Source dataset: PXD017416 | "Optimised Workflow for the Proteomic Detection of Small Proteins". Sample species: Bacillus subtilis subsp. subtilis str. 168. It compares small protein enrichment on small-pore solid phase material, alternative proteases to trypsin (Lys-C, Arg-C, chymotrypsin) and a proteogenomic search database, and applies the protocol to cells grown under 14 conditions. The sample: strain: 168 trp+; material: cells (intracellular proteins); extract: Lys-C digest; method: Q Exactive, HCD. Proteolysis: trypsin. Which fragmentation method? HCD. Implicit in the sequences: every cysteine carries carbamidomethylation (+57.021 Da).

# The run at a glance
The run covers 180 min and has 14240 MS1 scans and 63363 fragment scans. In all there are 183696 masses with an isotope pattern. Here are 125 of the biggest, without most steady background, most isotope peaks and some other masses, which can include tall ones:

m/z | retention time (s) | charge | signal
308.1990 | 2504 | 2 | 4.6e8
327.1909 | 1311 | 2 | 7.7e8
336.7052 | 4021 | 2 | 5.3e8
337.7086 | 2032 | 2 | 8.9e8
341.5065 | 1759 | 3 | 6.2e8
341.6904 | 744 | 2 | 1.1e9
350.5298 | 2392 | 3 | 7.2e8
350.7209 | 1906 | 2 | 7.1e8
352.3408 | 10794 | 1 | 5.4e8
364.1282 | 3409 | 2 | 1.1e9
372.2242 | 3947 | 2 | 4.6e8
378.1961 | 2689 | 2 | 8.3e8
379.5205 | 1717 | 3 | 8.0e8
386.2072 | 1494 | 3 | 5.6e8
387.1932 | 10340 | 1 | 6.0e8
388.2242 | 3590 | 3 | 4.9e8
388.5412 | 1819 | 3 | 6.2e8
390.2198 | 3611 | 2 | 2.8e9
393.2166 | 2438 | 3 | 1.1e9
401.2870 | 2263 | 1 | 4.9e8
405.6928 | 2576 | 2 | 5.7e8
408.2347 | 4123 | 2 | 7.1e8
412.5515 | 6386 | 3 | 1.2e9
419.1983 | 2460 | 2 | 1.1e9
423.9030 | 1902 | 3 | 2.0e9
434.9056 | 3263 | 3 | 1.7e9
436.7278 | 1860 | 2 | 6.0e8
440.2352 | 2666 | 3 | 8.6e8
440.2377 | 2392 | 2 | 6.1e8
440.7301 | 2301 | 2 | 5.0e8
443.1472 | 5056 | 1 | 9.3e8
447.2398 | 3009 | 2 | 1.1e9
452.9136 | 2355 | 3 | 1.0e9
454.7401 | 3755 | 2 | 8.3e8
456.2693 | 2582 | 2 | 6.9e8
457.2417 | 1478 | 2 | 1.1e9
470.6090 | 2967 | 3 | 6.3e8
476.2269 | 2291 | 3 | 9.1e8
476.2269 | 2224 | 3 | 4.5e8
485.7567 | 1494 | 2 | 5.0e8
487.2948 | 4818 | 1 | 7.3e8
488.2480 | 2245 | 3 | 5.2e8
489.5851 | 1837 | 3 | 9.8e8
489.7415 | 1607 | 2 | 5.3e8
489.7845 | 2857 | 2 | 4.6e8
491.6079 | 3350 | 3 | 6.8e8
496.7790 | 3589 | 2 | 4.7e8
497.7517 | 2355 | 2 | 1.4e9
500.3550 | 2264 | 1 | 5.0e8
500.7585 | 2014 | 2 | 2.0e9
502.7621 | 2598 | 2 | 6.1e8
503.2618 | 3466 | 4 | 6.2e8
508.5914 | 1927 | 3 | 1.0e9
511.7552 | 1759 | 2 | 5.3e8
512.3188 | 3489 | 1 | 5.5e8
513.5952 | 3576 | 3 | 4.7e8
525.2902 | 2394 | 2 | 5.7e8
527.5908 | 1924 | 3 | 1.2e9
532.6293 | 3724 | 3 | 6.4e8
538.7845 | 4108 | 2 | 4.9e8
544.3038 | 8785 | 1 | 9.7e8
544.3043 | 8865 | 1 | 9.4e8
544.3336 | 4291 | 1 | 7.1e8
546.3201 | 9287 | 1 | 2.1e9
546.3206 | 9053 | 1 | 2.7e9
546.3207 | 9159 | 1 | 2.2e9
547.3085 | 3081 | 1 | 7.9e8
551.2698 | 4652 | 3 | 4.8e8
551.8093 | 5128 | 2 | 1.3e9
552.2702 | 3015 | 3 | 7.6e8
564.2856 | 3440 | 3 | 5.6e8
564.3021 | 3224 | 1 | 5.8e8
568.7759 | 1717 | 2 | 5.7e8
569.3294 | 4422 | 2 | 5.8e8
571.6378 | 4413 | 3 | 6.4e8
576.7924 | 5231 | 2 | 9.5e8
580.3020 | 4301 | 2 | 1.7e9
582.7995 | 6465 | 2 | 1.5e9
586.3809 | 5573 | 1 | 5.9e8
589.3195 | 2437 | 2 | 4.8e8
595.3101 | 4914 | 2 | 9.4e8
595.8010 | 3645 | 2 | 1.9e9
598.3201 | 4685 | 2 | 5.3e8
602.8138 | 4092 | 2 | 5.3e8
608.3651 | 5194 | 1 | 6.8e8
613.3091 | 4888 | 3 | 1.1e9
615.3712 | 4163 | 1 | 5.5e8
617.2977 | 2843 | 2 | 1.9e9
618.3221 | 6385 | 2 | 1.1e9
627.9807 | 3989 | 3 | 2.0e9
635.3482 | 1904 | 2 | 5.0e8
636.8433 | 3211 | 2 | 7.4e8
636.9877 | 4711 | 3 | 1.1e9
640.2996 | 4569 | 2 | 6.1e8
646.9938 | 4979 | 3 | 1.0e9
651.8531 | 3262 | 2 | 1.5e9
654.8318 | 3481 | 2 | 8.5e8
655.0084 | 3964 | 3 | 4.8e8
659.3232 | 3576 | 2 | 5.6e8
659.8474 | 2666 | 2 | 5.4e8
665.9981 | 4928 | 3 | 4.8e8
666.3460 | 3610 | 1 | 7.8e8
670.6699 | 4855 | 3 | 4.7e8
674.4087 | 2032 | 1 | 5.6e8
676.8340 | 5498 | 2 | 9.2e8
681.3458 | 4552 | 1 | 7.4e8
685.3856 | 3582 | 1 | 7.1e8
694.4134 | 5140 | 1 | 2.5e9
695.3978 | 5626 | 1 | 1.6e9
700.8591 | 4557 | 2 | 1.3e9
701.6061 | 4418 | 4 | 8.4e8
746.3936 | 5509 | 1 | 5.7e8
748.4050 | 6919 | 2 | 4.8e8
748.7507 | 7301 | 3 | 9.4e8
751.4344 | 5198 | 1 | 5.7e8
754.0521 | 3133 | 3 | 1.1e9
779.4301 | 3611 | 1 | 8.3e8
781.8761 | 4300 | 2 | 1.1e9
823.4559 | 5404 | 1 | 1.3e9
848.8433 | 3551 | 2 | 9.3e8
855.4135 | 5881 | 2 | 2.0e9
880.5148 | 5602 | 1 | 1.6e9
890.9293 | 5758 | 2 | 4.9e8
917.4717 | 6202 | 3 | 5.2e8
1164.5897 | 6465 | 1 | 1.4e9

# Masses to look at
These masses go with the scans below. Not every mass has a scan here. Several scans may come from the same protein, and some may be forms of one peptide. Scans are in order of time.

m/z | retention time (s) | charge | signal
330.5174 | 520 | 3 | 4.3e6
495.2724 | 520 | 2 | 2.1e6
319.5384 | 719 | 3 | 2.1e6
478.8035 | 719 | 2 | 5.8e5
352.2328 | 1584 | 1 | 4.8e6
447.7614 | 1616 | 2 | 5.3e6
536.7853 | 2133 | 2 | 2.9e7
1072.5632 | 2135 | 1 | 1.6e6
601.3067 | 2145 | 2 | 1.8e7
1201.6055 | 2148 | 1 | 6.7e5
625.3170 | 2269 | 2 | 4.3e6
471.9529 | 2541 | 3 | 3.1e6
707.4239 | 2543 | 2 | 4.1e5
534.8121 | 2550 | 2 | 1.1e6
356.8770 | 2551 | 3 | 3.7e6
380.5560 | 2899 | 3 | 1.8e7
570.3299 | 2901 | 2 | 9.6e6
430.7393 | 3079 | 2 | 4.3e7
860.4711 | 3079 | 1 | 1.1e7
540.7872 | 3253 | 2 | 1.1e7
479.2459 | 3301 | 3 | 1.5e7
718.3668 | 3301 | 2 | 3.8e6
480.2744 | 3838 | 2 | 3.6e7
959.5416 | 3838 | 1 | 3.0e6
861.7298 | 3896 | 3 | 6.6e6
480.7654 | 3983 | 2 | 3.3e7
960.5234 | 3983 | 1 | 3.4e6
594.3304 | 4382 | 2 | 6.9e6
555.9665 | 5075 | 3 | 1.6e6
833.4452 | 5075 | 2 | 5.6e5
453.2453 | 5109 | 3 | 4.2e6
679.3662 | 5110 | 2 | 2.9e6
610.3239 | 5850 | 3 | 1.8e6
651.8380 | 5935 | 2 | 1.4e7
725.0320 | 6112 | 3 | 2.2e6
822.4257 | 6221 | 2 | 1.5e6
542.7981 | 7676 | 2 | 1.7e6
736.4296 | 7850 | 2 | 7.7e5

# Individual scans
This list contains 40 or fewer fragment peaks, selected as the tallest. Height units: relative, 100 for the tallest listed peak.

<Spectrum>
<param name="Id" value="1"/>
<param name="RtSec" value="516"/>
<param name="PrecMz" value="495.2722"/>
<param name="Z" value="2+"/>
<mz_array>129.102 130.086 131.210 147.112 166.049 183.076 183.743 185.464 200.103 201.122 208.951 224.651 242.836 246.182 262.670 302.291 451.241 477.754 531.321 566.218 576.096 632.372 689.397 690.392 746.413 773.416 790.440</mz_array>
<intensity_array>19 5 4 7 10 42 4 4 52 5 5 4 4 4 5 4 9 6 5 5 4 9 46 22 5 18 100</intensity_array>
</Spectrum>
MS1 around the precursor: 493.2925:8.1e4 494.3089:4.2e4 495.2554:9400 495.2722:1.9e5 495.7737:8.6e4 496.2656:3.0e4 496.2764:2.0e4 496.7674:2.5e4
Proposed sequence: AQTGTERVK
Confidence in the match: very strong, 99%
Protein: Pyridoxal 5'-phosphate synthase subunit PdxS (pdxS, P37527)
Peak labels: y1-H2O (129.10) | y1-NH3 (130.09) | y1 (147.11) | b2-NH3 (183.08) | b2 (200.10) | y2 (246.18) | y8-NH3^2 (451.24) | y4 (531.32) | y5 (632.37) | y6 (689.40) | y7-NH3 (773.42) | y7 (790.44)

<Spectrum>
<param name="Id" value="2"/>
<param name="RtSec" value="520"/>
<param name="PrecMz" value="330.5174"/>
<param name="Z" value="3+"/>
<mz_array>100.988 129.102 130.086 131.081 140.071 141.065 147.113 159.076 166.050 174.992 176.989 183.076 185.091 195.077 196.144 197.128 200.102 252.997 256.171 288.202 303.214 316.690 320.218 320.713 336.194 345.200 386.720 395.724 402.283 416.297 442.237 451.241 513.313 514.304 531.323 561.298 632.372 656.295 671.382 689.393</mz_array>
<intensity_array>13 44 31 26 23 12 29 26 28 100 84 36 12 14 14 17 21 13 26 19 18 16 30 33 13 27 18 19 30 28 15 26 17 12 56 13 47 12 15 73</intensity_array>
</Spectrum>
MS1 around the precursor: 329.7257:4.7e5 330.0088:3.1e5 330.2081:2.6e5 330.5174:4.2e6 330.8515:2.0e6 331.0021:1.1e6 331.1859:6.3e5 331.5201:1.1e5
Same neutral mass as scan 1, in a different charge state and at about the same time. The peaks in common include scan 1's b2, y1, y4, y5 and y6.
Proposed sequence: AQTGTERVK
Confidence in the match: very strong, 99%
Protein: Pyridoxal 5'-phosphate synthase subunit PdxS (pdxS, P37527)
Peak labels: y1-H2O (129.10) | y1-NH3 (130.09) | TG-CO internal (131.08) | TG-H2O internal (141.07) | y1 (147.11) | TG internal (159.08) | b2-NH3 (183.08) | b2 (200.10) | y5^2 (316.69) | y6-H2O^2 (336.19) | y6^2 (345.20) | y7-H2O^2 (386.72) | y7^2 (395.72) | y3 (402.28) | y8-NH3^2 (451.24) | y4-H2O (513.31) | y4 (531.32) | y5 (632.37) | y6-H2O (671.38) | y6 (689.39)

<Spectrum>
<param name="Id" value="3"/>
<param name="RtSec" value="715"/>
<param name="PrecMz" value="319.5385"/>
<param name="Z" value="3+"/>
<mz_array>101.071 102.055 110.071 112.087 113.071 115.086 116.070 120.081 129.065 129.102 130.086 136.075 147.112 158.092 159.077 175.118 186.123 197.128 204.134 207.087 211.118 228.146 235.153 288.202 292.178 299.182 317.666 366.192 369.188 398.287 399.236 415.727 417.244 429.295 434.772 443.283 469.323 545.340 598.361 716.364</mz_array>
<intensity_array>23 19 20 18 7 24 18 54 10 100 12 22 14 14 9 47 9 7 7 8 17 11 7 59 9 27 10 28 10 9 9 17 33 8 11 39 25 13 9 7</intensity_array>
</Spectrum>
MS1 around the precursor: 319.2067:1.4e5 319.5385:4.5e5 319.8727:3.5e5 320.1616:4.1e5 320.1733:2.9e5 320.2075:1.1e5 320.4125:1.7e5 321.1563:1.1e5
Proposed sequence: AARIKEIR
Confidence in the match: very strong, 98%
Protein: Large ribosomal subunit protein bL19 (rplS, O31742)
Peak labels: immonium E (102.06) | immonium R-NH3 (112.09) | a2 (115.09) | y1-NH3 (158.09) | y1 (175.12) | y2 (288.20) | b3 (299.18) | RIK internal (398.29) | y3-H2O (399.24) | y3 (417.24) | y7-NH3^2 (434.77) | y7^2 (443.28) | ARIK internal (469.32) | y4 (545.34)

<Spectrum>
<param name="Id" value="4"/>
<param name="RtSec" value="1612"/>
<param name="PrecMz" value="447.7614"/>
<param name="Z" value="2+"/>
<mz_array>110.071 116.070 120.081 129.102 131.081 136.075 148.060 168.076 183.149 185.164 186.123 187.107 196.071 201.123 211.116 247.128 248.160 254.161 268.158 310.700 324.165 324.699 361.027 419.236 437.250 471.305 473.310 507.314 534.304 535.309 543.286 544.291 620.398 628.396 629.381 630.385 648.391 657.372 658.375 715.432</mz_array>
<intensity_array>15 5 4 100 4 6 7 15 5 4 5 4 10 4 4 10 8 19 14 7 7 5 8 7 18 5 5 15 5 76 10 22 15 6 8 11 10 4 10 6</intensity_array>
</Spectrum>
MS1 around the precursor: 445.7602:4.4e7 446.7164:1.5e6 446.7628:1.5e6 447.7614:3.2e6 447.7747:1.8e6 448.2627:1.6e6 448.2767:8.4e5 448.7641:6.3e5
Proposed sequence: unassigned

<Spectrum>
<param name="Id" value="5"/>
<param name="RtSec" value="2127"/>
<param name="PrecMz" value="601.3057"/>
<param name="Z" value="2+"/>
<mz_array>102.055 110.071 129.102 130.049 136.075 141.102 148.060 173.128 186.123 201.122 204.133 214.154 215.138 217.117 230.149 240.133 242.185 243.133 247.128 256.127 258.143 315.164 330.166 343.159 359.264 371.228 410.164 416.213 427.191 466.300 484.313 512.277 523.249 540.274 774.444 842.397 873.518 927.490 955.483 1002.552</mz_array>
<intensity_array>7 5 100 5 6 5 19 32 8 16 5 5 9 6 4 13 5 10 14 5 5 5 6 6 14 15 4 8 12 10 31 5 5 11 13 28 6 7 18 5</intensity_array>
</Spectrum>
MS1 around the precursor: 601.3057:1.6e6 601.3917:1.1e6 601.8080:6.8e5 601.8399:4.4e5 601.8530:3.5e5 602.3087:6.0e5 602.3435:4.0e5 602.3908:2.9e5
Proposed sequence: TKGEPGTGNIVE
Confidence in the match: strong, 90%
Protein: Pyridoxal 5'-phosphate synthase subunit PdxS (pdxS, P37527)
Peak labels: immonium E (102.06) | y1-H2O (130.05) | y1 (148.06) | b2 (230.15) | y2 (247.13) | PGT internal (256.13) | KGE internal (315.16) | b4 (416.21) | PGTGN internal (427.19) | PGTGNI internal (540.27) | b9 (842.40) | a10 (927.49) | b10 (955.48)

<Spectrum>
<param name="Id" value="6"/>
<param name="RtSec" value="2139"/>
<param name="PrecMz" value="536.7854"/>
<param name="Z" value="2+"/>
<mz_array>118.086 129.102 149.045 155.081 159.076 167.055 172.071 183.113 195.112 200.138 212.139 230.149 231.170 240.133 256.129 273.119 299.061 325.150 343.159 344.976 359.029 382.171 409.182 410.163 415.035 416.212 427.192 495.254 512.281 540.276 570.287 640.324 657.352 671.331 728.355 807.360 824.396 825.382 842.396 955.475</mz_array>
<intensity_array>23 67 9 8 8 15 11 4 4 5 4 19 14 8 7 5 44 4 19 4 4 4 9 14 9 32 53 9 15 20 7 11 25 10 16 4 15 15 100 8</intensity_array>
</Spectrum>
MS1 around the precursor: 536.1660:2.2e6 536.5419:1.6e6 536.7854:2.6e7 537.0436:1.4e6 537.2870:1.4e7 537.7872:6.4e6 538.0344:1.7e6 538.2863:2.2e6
Compared with scan 5, this peptide measures about 129.04 Da lighter. Shared peaks include scan 5's b2, b4, b9 and b10. Moved by the same mass: scan 5's y2 to 118.09 (y1 here).
Proposed sequence: TKGEPGTGNIV
Confidence in the match: very strong, 99%
Protein: Pyridoxal 5'-phosphate synthase subunit PdxS (pdxS, P37527)
Peak labels: y1 (118.09) | PG internal (155.08) | GT internal (159.08) | GN internal (172.07) | b2-H2O (212.14) | b2 (230.15) | y2 (231.17) | PGT internal (256.13) | TGN internal (273.12) | b4 (416.21) | PGTGN internal (427.19) | b5-H2O (495.25) | PGTGNI internal (540.28) | b6 (570.29) | y7-NH3 (640.32) | y7 (657.35) | b7 (671.33) | b8 (728.36) | b9-H2O (824.40) | b9 (842.40) | b10 (955.48)

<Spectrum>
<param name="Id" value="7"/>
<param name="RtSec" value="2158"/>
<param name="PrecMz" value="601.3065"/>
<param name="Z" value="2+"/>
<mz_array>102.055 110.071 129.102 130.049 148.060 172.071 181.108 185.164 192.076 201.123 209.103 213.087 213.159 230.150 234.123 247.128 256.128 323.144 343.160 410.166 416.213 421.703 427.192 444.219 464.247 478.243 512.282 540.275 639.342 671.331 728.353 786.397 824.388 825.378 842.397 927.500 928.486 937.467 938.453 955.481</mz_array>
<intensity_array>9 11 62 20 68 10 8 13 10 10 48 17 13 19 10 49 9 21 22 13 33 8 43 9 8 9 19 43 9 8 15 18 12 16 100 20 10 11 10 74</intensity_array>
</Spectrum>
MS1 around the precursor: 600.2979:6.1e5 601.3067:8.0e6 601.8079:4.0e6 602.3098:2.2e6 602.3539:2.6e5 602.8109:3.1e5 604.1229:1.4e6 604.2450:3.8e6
Same precursor as scan 5. Recurring here: that scan's b2, b4, b9, b10, y1 and y2.
Proposed sequence: TKGEPGTGNIVE
Confidence in the match: very strong, 99%
Protein: Pyridoxal 5'-phosphate synthase subunit PdxS (pdxS, P37527)
Peak labels: immonium E (102.06) | y1-H2O (130.05) | y1 (148.06) | GN internal (172.07) | IV-CO internal (185.16) | IV internal (213.16) | b2 (230.15) | y2 (247.13) | PGT internal (256.13) | b4 (416.21) | b9^2 (421.70) | PGTGN internal (427.19) | b10^2 (478.24) | PGTGNI internal (540.28) | b7 (671.33) | b8 (728.35) | y8 (786.40) | b9-H2O (824.39) | b9-NH3 (825.38) | b9 (842.40) | b10-H2O (937.47) | b10-NH3 (938.45) | b10 (955.48)

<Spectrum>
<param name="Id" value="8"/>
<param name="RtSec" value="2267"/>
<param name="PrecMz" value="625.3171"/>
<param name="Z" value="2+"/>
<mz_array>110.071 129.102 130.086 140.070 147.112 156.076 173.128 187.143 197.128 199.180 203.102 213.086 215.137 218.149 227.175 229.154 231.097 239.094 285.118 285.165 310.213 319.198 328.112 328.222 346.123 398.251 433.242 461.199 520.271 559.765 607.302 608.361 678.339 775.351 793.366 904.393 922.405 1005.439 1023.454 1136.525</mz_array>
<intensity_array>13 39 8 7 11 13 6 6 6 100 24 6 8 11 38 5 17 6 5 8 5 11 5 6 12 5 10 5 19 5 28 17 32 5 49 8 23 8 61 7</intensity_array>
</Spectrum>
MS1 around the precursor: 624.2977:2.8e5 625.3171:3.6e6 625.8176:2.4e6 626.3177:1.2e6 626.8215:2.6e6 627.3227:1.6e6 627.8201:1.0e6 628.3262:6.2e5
Proposed sequence: LLTEDASSNTAK
Confidence in the match: very strong, 99%
Protein: RNA-binding protein YlxQ (rulQ, P32729)
Peak labels: y1-H2O (129.10) | y1-NH3 (130.09) | y1 (147.11) | LT-CO internal (187.14) | LT-H2O internal (197.13) | a2 (199.18) | TE-CO internal (203.10) | TE-H2O internal (213.09) | LT internal (215.14) | y2 (218.15) | b2 (227.18) | TE internal (231.10) | b3-H2O (310.21) | y3 (319.20) | TED-H2O internal (328.11) | b3 (328.22) | TED internal (346.12) | y4 (433.24) | y5 (520.27) | y11-H2O^2 (559.77) | y6 (607.30) | y7 (678.34) | y8-H2O (775.35) | y8 (793.37) | y9-H2O (904.39) | y9 (922.41) | y10-H2O (1005.44) | y10 (1023.45)

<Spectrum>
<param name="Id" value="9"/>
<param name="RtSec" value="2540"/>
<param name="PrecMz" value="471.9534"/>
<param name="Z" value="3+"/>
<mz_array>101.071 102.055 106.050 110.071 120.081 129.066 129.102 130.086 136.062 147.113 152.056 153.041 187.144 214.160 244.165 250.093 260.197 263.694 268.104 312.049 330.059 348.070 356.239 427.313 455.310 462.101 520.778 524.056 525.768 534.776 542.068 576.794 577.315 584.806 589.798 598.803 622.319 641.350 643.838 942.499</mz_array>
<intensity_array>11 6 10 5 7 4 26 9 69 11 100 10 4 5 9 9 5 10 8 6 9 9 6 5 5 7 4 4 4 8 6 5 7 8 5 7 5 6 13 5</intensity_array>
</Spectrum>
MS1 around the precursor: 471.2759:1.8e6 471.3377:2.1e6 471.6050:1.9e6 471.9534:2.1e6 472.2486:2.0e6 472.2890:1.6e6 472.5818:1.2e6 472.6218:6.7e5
Proposed sequence: ARKVVSGEDLVIK
Confidence in the match: strong, 90%
Protein: RNA-binding protein YlxQ (rulQ, P32729)
Peak labels: immonium E (102.06) | y1-H2O (129.10) | y1-NH3 (130.09) | y1 (147.11) | y2 (260.20) | b3 (356.24) | a4 (427.31) | b4 (455.31) | b9 (942.50)

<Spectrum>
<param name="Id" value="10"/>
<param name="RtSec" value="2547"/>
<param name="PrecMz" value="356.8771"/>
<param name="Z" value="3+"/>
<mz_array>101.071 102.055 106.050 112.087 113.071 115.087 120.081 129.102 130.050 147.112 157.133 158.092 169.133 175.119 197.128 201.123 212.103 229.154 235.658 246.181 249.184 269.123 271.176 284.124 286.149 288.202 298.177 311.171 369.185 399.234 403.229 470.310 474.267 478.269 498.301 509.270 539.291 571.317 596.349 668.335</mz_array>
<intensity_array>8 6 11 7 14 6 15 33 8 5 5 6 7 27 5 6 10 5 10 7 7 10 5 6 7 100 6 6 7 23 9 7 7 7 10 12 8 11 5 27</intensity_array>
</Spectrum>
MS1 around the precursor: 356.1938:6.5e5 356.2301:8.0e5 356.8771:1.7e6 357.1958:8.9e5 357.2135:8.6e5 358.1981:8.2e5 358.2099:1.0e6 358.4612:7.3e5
Proposed sequence: LERVPADIR
Confidence in the match: very strong, 99%
Protein: Pyridoxal 5'-phosphate synthase subunit PdxS (pdxS, P37527)
Peak labels: immonium E (102.06) | immonium R-NH3 (112.09) | y1-NH3 (158.09) | VP-CO internal (169.13) | y1 (175.12) | VP internal (197.13) | y2-NH3 (271.18) | PAD internal (284.12) | ER internal (286.15) | y2 (288.20) | b5^2 (298.18) | b3 (399.23) | y3 (403.23) | a4 (470.31) | y4 (474.27) | y8^2 (478.27) | b4 (498.30) | y5 (571.32)

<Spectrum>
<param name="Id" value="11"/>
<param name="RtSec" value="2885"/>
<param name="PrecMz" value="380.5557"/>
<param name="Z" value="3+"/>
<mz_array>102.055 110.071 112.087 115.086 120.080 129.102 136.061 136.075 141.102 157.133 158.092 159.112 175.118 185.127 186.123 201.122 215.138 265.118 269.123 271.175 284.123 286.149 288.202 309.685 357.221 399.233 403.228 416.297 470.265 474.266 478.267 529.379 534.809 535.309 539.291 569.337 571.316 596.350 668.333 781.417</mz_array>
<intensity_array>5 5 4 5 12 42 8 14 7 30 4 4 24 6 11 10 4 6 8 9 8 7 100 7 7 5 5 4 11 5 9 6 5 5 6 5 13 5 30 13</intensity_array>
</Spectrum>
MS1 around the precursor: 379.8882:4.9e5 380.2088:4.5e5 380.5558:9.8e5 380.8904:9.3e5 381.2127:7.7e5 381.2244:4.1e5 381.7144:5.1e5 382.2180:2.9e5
Relative to scan 10, the neutral mass is about 71.04 Da heavier. The peaks in common include scan 10's y1, y2, y3, y4, y5 and y8^2. Moved by the same mass: that scan's b3 to 470.27 (b4 here), b4 to 569.34 (b5 here).
Proposed sequence: ALERVPADIR
Confidence in the match: very strong, 99%
Protein: Pyridoxal 5'-phosphate synthase subunit PdxS (pdxS, P37527)
Peak labels: immonium E (102.06) | immonium R-NH3 (112.09) | a2 (157.13) | y1-NH3 (158.09) | y1 (175.12) | b2 (185.13) | y2-NH3 (271.18) | PAD internal (284.12) | ER internal (286.15) | y2 (288.20) | LER internal (399.23) | y3 (403.23) | b4 (470.27) | y4 (474.27) | y8^2 (478.27) | y9^2 (534.81) | y9^2 isotope (535.31) | b5 (569.34) | y5 (571.32)

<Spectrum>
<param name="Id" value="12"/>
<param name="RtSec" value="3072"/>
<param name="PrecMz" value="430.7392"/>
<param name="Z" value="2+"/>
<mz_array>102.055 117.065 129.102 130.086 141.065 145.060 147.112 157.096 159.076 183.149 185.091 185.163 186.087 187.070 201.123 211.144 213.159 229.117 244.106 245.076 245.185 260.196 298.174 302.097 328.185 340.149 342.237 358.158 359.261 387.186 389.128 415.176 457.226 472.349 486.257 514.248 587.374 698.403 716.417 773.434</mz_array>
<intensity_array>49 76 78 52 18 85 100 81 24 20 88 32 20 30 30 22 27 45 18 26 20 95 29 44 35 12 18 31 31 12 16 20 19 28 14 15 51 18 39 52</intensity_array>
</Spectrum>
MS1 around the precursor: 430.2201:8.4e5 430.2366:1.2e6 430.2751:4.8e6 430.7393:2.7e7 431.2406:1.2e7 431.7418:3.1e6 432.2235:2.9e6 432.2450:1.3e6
Compared with scan 9, this peptide measures about 553.37 Da lighter. The peaks in common include scan 9's y1 and y2. Shifted by that mass: scan 9's b9 to 389.13 (b4 here).
Proposed sequence: SGEDLVIK
Confidence in the match: very strong, 99%
Protein: RNA-binding protein YlxQ (rulQ, P32729)
Peak labels: immonium E (102.06) | a2 (117.07) | y1-H2O (129.10) | y1-NH3 (130.09) | b2 (145.06) | y1 (147.11) | GE-CO internal (159.08) | LV-CO internal (185.16) | GE internal (187.07) | DL-CO internal (201.12) | LV internal (213.16) | DL internal (229.12) | ED internal (245.08) | y2 (260.20) | GED internal (302.10) | DLV internal (328.19) | EDL-H2O internal (340.15) | y3-NH3 (342.24) | EDL internal (358.16) | y3 (359.26) | b4 (389.13) | EDLV internal (457.23) | y4 (472.35) | y5 (587.37) | y6-H2O (698.40) | y6 (716.42) | y7 (773.43)

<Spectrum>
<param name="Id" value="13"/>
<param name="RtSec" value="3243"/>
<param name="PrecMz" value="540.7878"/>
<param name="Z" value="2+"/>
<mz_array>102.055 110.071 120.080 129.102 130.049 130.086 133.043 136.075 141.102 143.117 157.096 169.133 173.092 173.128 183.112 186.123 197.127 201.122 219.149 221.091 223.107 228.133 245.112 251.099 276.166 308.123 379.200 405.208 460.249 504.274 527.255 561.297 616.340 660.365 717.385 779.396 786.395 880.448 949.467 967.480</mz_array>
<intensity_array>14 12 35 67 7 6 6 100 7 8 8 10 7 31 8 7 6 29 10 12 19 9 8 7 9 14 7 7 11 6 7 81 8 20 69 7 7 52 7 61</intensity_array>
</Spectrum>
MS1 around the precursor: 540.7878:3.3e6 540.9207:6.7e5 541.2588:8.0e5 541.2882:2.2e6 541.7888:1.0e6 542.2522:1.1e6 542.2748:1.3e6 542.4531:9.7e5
Proposed sequence: ISYGVGVERT
Confidence in the match: very strong, 99%
Protein: Large ribosomal subunit protein bL19 (rplS, O31742)
Peak labels: y1-H2O (102.06) | GV-CO internal (129.10) | immonium Y (136.08) | GV internal (157.10) | a2 (173.13) | b2-H2O (183.11) | b2 (201.12) | YG internal (221.09) | y2 (276.17) | SYG internal (308.12) | y3 (405.21) | y4 (504.27) | y5 (561.30) | y6 (660.37) | y7 (717.39) | y8 (880.45) | y9-H2O (949.47) | y9 (967.48)

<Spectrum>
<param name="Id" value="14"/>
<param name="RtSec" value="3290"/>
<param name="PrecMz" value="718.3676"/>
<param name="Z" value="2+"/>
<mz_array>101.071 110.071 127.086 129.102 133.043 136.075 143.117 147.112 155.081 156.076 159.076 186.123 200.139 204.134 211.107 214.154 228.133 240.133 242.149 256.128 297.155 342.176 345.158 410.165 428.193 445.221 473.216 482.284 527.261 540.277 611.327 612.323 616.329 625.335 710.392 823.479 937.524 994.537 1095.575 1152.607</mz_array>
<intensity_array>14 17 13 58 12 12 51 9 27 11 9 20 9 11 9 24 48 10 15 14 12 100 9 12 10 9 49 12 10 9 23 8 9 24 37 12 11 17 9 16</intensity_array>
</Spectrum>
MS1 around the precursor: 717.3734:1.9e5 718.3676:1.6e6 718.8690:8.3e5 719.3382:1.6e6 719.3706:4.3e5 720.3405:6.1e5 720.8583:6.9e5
Proposed sequence: GEPGTGNIVEAVRH
Confidence in the match: very strong, 99%
Protein: Pyridoxal 5'-phosphate synthase subunit PdxS (pdxS, P37527)
Peak labels: immonium H (110.07) | y1 (156.08) | a2 (159.08) | a3 (256.13) | y4 (482.28) | PGTGNI internal (540.28) | y5 (611.33) | y12-H2O^2 (616.33) | y12^2 (625.34) | y6 (710.39) | y7 (823.48) | y8 (937.52) | y9 (994.54) | y10 (1095.58) | y11 (1152.61)

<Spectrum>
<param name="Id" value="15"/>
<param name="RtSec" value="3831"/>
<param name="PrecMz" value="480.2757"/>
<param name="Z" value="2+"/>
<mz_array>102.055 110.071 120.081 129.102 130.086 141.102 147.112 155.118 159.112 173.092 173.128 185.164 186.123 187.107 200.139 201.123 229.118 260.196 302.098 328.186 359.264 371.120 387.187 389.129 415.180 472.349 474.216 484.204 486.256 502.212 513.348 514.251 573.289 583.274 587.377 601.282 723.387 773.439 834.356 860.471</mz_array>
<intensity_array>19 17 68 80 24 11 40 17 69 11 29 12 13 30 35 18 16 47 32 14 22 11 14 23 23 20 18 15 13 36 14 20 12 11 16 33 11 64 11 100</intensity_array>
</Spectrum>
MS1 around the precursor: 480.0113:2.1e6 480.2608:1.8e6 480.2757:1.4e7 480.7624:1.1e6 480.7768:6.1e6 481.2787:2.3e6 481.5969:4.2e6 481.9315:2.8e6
Against scan 12, the neutral mass is about 99.07 Da heavier. Recurring here: that scan's y1, y2, y3, y4, y5 and y7.
Proposed sequence: VSGEDLVIK
Confidence in the match: very strong, 99%
Protein: RNA-binding protein YlxQ (rulQ, P32729)
Peak labels: immonium E (102.06) | y1-H2O (129.10) | y1-NH3 (130.09) | y1 (147.11) | a2 (159.11) | b2 (187.11) | DL-CO internal (201.12) | DL internal (229.12) | y2 (260.20) | GED internal (302.10) | DLV internal (328.19) | y3 (359.26) | SGED internal (389.13) | GEDL internal (415.18) | y4 (472.35) | a6 (573.29) | b6-H2O (583.27) | y5 (587.38) | b6 (601.28) | y7 (773.44) | y8 (860.47)

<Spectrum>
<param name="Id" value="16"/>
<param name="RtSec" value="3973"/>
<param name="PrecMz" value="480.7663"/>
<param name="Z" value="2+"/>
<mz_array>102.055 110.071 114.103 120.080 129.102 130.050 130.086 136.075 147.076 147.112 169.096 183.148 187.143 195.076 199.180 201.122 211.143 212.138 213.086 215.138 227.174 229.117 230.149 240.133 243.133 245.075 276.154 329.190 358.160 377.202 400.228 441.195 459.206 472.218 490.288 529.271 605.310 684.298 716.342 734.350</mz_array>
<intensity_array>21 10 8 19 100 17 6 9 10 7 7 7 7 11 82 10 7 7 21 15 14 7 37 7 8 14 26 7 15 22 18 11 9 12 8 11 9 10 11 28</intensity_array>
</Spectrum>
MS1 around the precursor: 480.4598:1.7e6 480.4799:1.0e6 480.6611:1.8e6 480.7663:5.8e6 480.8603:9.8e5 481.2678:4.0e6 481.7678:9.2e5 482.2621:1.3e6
Proposed sequence: LIEDITKE
Confidence in the match: very strong, 99%
Protein: Large ribosomal subunit protein bL19 (rplS, O31742)
Peak labels: immonium E (102.06) | y1-H2O (130.05) | a2 (199.18) | b2 (227.17) | y2 (276.15) | IED internal (358.16) | y3 (377.20) | EDIT internal (459.21) | y4 (490.29) | y5 (605.31) | y6-H2O (716.34) | y6 (734.35)

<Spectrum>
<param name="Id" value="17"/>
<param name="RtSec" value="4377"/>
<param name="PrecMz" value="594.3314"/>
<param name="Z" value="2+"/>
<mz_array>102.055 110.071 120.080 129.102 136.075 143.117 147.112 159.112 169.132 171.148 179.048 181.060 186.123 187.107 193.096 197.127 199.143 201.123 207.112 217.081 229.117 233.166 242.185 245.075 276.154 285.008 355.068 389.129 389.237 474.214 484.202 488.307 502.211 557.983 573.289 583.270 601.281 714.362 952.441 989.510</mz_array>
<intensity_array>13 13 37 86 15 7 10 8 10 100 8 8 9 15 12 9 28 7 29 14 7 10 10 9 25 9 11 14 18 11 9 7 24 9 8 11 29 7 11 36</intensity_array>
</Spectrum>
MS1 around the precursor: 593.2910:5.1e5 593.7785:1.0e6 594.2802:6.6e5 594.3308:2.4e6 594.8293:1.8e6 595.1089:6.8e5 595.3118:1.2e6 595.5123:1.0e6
Proposed sequence: VVSGEDLVIKE
Confidence in the match: moderate, 70%
Protein: RNA-binding protein YlxQ (rulQ, P32729), if the peptide is right
Peak labels: immonium E (102.06) | a2 (171.15) | b2 (199.14) | y2 (276.15) | SGED internal (389.13) | y3 (389.24) | y4 (488.31) | y9 (989.51)

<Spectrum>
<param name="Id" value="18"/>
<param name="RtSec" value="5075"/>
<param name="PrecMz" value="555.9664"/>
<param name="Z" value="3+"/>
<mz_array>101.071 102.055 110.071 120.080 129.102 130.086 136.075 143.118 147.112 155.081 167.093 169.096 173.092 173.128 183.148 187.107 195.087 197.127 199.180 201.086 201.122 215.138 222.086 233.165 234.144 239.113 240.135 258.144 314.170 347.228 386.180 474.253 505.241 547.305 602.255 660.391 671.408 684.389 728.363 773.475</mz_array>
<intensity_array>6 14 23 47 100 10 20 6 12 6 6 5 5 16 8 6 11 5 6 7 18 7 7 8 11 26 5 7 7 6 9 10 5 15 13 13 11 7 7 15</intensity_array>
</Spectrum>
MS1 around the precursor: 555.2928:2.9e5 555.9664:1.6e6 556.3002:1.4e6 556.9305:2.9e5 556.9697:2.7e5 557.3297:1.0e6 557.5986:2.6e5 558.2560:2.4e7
Proposed sequence: THFTDYKLIAELSK
Confidence in the match: very strong, 99%
Protein: Pyridoxal 5'-phosphate synthase subunit PdxS (pdxS, P37527)
Peak labels: immonium E (102.06) | immonium H (110.07) | immonium F (120.08) | y1-H2O (129.10) | y1-NH3 (130.09) | immonium Y (136.08) | y1 (147.11) | AE-CO internal (173.09) | LS-CO internal (173.13) | AE internal (201.09) | LS internal (201.12) | y2 (234.14) | b2 (239.11) | IAE internal (314.17) | y3 (347.23) | b3 (386.18) | y5 (547.31) | b5 (602.26) | y6 (660.39) | y7 (773.48)

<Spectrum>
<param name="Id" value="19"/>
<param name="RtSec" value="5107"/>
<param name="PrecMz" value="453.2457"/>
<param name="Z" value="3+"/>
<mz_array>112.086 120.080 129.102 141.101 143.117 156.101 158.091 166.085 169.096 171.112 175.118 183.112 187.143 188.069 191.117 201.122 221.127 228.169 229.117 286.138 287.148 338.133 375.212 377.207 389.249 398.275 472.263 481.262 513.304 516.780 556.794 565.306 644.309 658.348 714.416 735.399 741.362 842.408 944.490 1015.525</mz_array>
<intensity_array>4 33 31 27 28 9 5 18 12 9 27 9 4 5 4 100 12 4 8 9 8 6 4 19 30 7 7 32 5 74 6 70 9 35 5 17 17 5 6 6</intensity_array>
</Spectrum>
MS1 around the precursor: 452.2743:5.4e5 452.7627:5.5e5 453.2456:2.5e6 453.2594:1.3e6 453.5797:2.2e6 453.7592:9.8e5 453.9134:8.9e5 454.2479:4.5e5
Proposed sequence: DLPAFRPGDTLR
Confidence in the match: very strong, 99%
Protein: Large ribosomal subunit protein bL19 (rplS, O31742)
Peak labels: immonium R-NH3 (112.09) | immonium F (120.08) | PA-CO internal (141.10) | y1-NH3 (158.09) | PA internal (169.10) | y1 (175.12) | a2 (201.12) | b2 (229.12) | AFR internal (375.21) | y10^3 (377.21) | y3 (389.25) | PAFR internal (472.26) | y8^2 (481.26) | y9^2 (516.78) | y10-NH3^2 (556.79) | y10^2 (565.31) | y6 (658.35) | y8-NH3 (944.49) | y9-NH3 (1015.53)

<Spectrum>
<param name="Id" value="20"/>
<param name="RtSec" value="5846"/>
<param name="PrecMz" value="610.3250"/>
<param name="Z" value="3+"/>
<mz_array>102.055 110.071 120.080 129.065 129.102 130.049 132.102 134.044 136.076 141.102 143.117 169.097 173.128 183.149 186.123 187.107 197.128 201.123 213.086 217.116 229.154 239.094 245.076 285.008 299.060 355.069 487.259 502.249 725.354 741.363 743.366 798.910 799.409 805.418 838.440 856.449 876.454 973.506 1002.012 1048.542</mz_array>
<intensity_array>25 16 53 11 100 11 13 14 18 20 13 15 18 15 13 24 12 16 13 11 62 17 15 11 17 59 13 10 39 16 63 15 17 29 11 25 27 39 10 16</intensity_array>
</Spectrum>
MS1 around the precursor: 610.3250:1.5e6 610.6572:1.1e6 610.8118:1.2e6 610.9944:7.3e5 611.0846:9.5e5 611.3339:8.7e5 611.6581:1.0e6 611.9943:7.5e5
Proposed sequence: EQLRTDLPAFRPGDTL
Confidence in the match: strong, 90%
Protein: Large ribosomal subunit protein bL19 (rplS, O31742)
Peak labels: a1 (102.06) | immonium F (120.08) | y1 (132.10) | y9^2 (487.26) | y5 (502.25) | b6-H2O (725.35) | b6 (743.37) | b14^2 (798.91) | b14^2 isotope (799.41) | y7 (805.42) | b7-H2O (838.44) | b7 (856.45) | y8 (876.45) | y9 (973.51)

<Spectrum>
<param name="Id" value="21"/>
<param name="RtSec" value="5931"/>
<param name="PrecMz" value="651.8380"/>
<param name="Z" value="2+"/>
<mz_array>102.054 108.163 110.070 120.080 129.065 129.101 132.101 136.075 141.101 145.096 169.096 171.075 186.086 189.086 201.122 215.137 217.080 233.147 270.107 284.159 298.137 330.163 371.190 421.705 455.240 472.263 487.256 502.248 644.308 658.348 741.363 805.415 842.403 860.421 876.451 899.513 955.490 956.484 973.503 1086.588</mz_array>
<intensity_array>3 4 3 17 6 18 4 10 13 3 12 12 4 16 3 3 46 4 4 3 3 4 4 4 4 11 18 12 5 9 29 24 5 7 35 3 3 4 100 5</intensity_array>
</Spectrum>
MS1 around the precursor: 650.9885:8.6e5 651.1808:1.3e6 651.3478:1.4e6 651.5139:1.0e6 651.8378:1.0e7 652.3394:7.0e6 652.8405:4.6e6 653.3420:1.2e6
Compared with scan 20, this peptide measures about 526.29 Da lighter. Shared peaks include that scan's y1, y5, y7, y8, y9 and y9^2. Shifted by that mass: scan 20's b6 to 217.08 (b2 here), b7 to 330.16 (b3 here).
Proposed sequence: TDLPAFRPGDTL
Confidence in the match: very strong, 99%
Protein: Large ribosomal subunit protein bL19 (rplS, O31742)
Peak labels: immonium F (120.08) | y1 (132.10) | PA-CO internal (141.10) | PA internal (169.10) | a2 (189.09) | y2-H2O (215.14) | b2 (217.08) | y2 (233.15) | PGD internal (270.11) | b3 (330.16) | PAFR internal (472.26) | y9^2 (487.26) | y5 (502.25) | y6 (658.35) | y7 (805.42) | y8 (876.45) | b9 (955.49) | y9-NH3 (956.48) | y9 (973.50) | y10 (1086.59)

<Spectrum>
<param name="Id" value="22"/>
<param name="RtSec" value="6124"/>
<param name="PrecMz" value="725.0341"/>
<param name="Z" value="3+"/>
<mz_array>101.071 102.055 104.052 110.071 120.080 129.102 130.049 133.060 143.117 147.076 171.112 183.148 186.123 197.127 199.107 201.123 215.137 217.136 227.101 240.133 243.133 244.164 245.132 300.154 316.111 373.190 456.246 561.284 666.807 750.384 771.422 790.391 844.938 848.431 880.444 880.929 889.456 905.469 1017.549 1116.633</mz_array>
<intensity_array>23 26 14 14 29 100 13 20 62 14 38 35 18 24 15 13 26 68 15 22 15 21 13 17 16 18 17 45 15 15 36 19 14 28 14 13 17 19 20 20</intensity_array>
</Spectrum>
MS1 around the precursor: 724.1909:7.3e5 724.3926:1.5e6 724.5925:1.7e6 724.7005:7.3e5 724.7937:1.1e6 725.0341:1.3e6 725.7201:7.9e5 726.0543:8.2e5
Proposed sequence: GIEISNLLPEQRM[Oxidation]QERGW selected as M+1
Confidence in the match: weak, 50%
Protein: Pyridoxal 5'-phosphate synthase subunit PdxS (pdxS, P37527), if the peptide is right
Peak labels: immonium Q (101.07) | immonium E (102.06) | immonium M (104.05) | a2 (143.12) | b2 (171.11) | b3 (300.15) | y10^2 (666.81) | y14-CH4SO^2 (848.43) | y14^2 (880.44)

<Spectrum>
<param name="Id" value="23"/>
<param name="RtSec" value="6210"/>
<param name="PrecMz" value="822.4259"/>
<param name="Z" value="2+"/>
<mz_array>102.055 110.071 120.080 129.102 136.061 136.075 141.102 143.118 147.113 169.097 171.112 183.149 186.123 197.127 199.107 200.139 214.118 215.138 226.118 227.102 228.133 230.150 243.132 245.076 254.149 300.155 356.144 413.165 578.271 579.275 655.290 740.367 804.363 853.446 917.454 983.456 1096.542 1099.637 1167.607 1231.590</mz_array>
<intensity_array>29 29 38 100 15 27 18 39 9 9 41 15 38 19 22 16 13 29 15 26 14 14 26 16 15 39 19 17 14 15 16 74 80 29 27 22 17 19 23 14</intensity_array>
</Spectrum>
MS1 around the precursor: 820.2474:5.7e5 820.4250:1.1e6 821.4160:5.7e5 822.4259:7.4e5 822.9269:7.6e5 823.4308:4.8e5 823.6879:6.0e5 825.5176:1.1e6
Proposed sequence: GIEISNLLPEQRM[Oxidation]Q
Confidence in the match: strong, 85%
Protein: Pyridoxal 5'-phosphate synthase subunit PdxS (pdxS, P37527)
Peak labels: immonium E (102.06) | a2 (143.12) | b2 (171.11) | b3 (300.16) | y4 (578.27) | y6-CH4SO (740.37) | y6 (804.36) | y7-CH4SO (853.45) | y7 (917.45) | y10-CH4SO (1167.61)

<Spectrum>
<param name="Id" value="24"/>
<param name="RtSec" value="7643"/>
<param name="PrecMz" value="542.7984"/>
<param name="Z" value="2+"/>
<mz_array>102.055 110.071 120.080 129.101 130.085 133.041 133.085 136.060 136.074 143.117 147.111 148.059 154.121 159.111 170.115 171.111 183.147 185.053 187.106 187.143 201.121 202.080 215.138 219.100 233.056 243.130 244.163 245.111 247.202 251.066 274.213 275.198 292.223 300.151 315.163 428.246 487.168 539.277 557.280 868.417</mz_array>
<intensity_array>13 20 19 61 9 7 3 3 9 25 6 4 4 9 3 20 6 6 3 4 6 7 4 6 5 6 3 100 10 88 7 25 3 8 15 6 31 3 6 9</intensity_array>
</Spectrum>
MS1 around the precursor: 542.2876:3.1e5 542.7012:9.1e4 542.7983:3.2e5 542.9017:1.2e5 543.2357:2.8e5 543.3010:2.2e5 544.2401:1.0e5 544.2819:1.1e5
Proposed sequence: GIEISNLLPE
Confidence in the match: very weak, 30%
Protein: Pyridoxal 5'-phosphate synthase subunit PdxS (pdxS, P37527), if the peptide is right
Peak labels: immonium E (102.06) | a2 (143.12) | y1 (148.06) | b2 (171.11) | y2 (245.11) | b3 (300.15) | ISN internal (315.16)

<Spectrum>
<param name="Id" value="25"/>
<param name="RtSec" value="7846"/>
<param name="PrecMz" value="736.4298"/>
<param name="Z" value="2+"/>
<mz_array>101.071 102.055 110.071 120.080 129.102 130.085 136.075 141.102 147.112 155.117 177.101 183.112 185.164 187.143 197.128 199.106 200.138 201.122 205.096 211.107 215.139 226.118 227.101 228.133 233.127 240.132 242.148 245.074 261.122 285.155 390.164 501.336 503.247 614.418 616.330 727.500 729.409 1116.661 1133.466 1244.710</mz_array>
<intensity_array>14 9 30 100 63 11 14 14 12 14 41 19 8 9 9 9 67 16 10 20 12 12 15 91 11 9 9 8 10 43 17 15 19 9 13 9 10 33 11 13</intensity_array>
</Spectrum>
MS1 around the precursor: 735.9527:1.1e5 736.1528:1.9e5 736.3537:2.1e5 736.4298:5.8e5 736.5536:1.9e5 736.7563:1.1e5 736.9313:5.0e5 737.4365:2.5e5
Proposed sequence: NLGAPYELLLQIK
Confidence in the match: very strong, 99%
Protein: Pyridoxal 5'-phosphate synthase subunit PdxS (pdxS, P37527)
Peak labels: immonium Q (101.07) | immonium E (102.06) | y1-H2O (129.10) | y1-NH3 (130.09) | immonium Y (136.08) | y1 (147.11) | a2 (200.14) | b2-NH3 (211.11) | GAP internal (226.12) | b2 (228.13) | LGA internal (242.15) | b3 (285.16) | PYE internal (390.16) | y4 (501.34) | PYEL internal (503.25) | y5 (614.42) | PYELL internal (616.33) | y6 (727.50) | PYELLL internal (729.41) | y9 (1116.66) | y11 (1244.71)

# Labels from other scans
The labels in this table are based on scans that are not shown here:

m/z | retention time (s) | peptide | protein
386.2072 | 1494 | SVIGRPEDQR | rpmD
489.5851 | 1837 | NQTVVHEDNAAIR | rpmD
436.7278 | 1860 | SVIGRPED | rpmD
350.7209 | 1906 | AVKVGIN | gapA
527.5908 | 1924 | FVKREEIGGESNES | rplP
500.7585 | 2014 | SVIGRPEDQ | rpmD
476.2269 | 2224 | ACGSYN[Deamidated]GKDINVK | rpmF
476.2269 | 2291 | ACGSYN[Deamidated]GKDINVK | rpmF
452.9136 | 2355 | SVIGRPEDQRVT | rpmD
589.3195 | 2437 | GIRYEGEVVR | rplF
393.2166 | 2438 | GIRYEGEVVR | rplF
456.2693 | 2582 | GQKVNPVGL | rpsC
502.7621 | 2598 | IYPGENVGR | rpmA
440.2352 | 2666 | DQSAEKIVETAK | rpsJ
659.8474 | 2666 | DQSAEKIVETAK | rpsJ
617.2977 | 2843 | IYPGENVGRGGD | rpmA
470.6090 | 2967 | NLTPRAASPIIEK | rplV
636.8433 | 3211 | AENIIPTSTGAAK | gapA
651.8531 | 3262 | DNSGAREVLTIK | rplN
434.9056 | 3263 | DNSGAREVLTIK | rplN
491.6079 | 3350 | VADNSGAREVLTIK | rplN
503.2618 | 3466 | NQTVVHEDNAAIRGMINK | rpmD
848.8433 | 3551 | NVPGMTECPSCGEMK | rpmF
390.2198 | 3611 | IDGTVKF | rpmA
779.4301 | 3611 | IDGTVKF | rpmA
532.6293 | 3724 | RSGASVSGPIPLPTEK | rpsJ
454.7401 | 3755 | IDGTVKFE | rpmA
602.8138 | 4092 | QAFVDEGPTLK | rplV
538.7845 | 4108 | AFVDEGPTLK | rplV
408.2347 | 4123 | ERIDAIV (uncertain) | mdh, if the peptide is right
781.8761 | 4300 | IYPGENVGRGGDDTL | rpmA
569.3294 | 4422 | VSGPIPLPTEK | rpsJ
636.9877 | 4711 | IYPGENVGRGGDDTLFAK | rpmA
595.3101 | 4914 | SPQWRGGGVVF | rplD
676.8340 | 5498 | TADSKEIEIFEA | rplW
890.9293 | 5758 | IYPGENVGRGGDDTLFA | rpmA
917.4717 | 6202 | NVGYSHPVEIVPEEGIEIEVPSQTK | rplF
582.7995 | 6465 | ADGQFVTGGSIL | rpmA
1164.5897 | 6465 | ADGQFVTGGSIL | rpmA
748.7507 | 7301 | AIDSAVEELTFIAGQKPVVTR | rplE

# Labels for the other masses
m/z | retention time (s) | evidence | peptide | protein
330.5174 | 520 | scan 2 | AQTGTERVK | pdxS
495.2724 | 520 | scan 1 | AQTGTERVK | pdxS
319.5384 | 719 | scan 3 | AARIKEIR | rplS
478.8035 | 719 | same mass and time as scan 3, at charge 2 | AARIKEIR | rplS
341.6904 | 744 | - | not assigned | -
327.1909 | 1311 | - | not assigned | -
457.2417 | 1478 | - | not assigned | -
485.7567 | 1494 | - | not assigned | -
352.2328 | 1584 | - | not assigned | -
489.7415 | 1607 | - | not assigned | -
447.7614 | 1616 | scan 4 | not assigned | -
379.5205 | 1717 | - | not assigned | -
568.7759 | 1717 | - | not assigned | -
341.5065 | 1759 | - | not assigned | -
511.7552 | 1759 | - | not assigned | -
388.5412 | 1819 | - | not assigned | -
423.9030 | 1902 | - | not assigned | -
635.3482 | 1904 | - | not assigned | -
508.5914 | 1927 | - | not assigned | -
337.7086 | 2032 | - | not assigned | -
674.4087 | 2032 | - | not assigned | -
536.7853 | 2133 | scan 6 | TKGEPGTGNIV | pdxS
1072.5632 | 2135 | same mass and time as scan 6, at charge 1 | TKGEPGTGNIV | pdxS
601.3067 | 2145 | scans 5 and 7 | TKGEPGTGNIVE | pdxS
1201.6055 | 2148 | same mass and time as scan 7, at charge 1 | TKGEPGTGNIVE | pdxS
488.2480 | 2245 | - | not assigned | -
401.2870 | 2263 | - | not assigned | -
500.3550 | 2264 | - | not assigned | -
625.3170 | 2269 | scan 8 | LLTEDASSNTAK | rulQ
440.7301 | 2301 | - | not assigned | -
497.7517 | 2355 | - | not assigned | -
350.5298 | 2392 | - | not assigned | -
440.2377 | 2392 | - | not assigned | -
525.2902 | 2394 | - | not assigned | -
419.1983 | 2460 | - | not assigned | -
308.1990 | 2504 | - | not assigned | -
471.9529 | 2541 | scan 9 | ARKVVSGEDLVIK | rulQ
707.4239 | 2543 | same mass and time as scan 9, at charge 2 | ARKVVSGEDLVIK | rulQ
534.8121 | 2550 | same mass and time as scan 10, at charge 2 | LERVPADIR | pdxS
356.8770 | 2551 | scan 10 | LERVPADIR | pdxS
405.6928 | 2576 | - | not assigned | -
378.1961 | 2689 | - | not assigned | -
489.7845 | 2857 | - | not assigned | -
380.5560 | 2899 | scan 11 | ALERVPADIR | pdxS
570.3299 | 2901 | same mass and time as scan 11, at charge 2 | ALERVPADIR | pdxS
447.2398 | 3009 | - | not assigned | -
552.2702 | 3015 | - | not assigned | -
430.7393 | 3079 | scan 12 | SGEDLVIK | rulQ
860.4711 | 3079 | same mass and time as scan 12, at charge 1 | SGEDLVIK | rulQ
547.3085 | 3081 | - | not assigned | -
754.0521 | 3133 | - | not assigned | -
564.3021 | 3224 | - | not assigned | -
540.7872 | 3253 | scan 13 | ISYGVGVERT | rplS
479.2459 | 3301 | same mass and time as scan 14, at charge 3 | GEPGTGNIVEAVRH | pdxS
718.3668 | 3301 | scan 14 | GEPGTGNIVEAVRH | pdxS
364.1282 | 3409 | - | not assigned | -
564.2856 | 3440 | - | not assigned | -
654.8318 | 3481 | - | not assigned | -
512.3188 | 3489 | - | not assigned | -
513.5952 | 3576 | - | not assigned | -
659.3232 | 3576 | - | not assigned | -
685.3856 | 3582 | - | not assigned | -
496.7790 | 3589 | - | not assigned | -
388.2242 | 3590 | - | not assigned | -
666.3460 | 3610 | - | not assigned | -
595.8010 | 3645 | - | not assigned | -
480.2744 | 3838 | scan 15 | VSGEDLVIK | rulQ
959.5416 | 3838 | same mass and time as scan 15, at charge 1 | VSGEDLVIK | rulQ
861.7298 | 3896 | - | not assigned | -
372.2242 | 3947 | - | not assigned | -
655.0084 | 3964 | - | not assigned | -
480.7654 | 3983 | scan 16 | LIEDITKE | rplS
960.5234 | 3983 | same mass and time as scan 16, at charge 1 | LIEDITKE | rplS
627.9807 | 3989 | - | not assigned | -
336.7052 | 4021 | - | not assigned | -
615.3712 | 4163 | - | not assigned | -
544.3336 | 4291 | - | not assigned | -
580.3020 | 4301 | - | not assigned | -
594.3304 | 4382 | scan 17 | VVSGEDLVIKE (uncertain) | rulQ, if the peptide is right
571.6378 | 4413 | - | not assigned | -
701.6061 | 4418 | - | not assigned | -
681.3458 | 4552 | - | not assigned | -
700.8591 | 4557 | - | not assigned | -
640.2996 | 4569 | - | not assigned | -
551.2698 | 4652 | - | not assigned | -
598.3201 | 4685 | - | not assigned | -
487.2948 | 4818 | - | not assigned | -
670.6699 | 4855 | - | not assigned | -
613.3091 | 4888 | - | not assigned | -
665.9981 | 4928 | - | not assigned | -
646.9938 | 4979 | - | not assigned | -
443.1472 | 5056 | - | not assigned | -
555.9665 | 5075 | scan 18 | THFTDYKLIAELSK | pdxS
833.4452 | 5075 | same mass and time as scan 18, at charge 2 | THFTDYKLIAELSK | pdxS
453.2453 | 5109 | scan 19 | DLPAFRPGDTLR | rplS
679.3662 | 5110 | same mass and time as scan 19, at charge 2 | DLPAFRPGDTLR | rplS
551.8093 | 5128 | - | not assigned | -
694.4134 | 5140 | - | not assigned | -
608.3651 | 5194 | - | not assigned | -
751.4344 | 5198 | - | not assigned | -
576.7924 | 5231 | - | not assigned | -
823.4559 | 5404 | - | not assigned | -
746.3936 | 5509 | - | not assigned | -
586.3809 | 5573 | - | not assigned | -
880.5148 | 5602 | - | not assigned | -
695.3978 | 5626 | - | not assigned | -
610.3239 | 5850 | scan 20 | EQLRTDLPAFRPGDTL | rplS
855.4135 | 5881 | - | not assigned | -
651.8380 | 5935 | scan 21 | TDLPAFRPGDTL | rplS
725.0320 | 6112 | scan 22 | GIEISNLLPEQRM[Oxidation]QERGW selected as M+1 (uncertain) | pdxS, if the peptide is right
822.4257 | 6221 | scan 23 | GIEISNLLPEQRM[Oxidation]Q | pdxS
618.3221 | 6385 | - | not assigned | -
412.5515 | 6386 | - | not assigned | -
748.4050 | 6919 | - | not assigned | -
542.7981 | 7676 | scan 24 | GIEISNLLPE (only a guess) | pdxS, if the peptide is right
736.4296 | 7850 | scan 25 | NLGAPYELLLQIK | pdxS
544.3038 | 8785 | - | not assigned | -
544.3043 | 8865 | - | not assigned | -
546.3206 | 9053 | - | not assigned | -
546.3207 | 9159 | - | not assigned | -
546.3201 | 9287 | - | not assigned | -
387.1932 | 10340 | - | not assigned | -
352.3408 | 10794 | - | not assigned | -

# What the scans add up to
- Scans 1, 2, 5, 6, 7, 10, 11, 14, 18, 23 and 25: 9 peptides of Pyridoxal 5'-phosphate synthase subunit PdxS (pdxS, P37527). These scans cover residues 2-10, 44-53, 148-163, 188-200, 256-269 and 277-290 of its 294 residues. Scans 22 and 24 may belong here too.
- Scans 3, 13, 16, 19, 20 and 21: 6 peptides of Large ribosomal subunit protein bL19 (rplS, O31742). These scans cover residues 4-27, 64-73 and 107-114 of its 115 residues.
- Scans 8, 9, 12 and 15: 4 peptides of RNA-binding protein YlxQ (rulQ, P32729). These scans cover residues 16-28 and 39-50 of its 100 residues. Scan 17 may belong here too.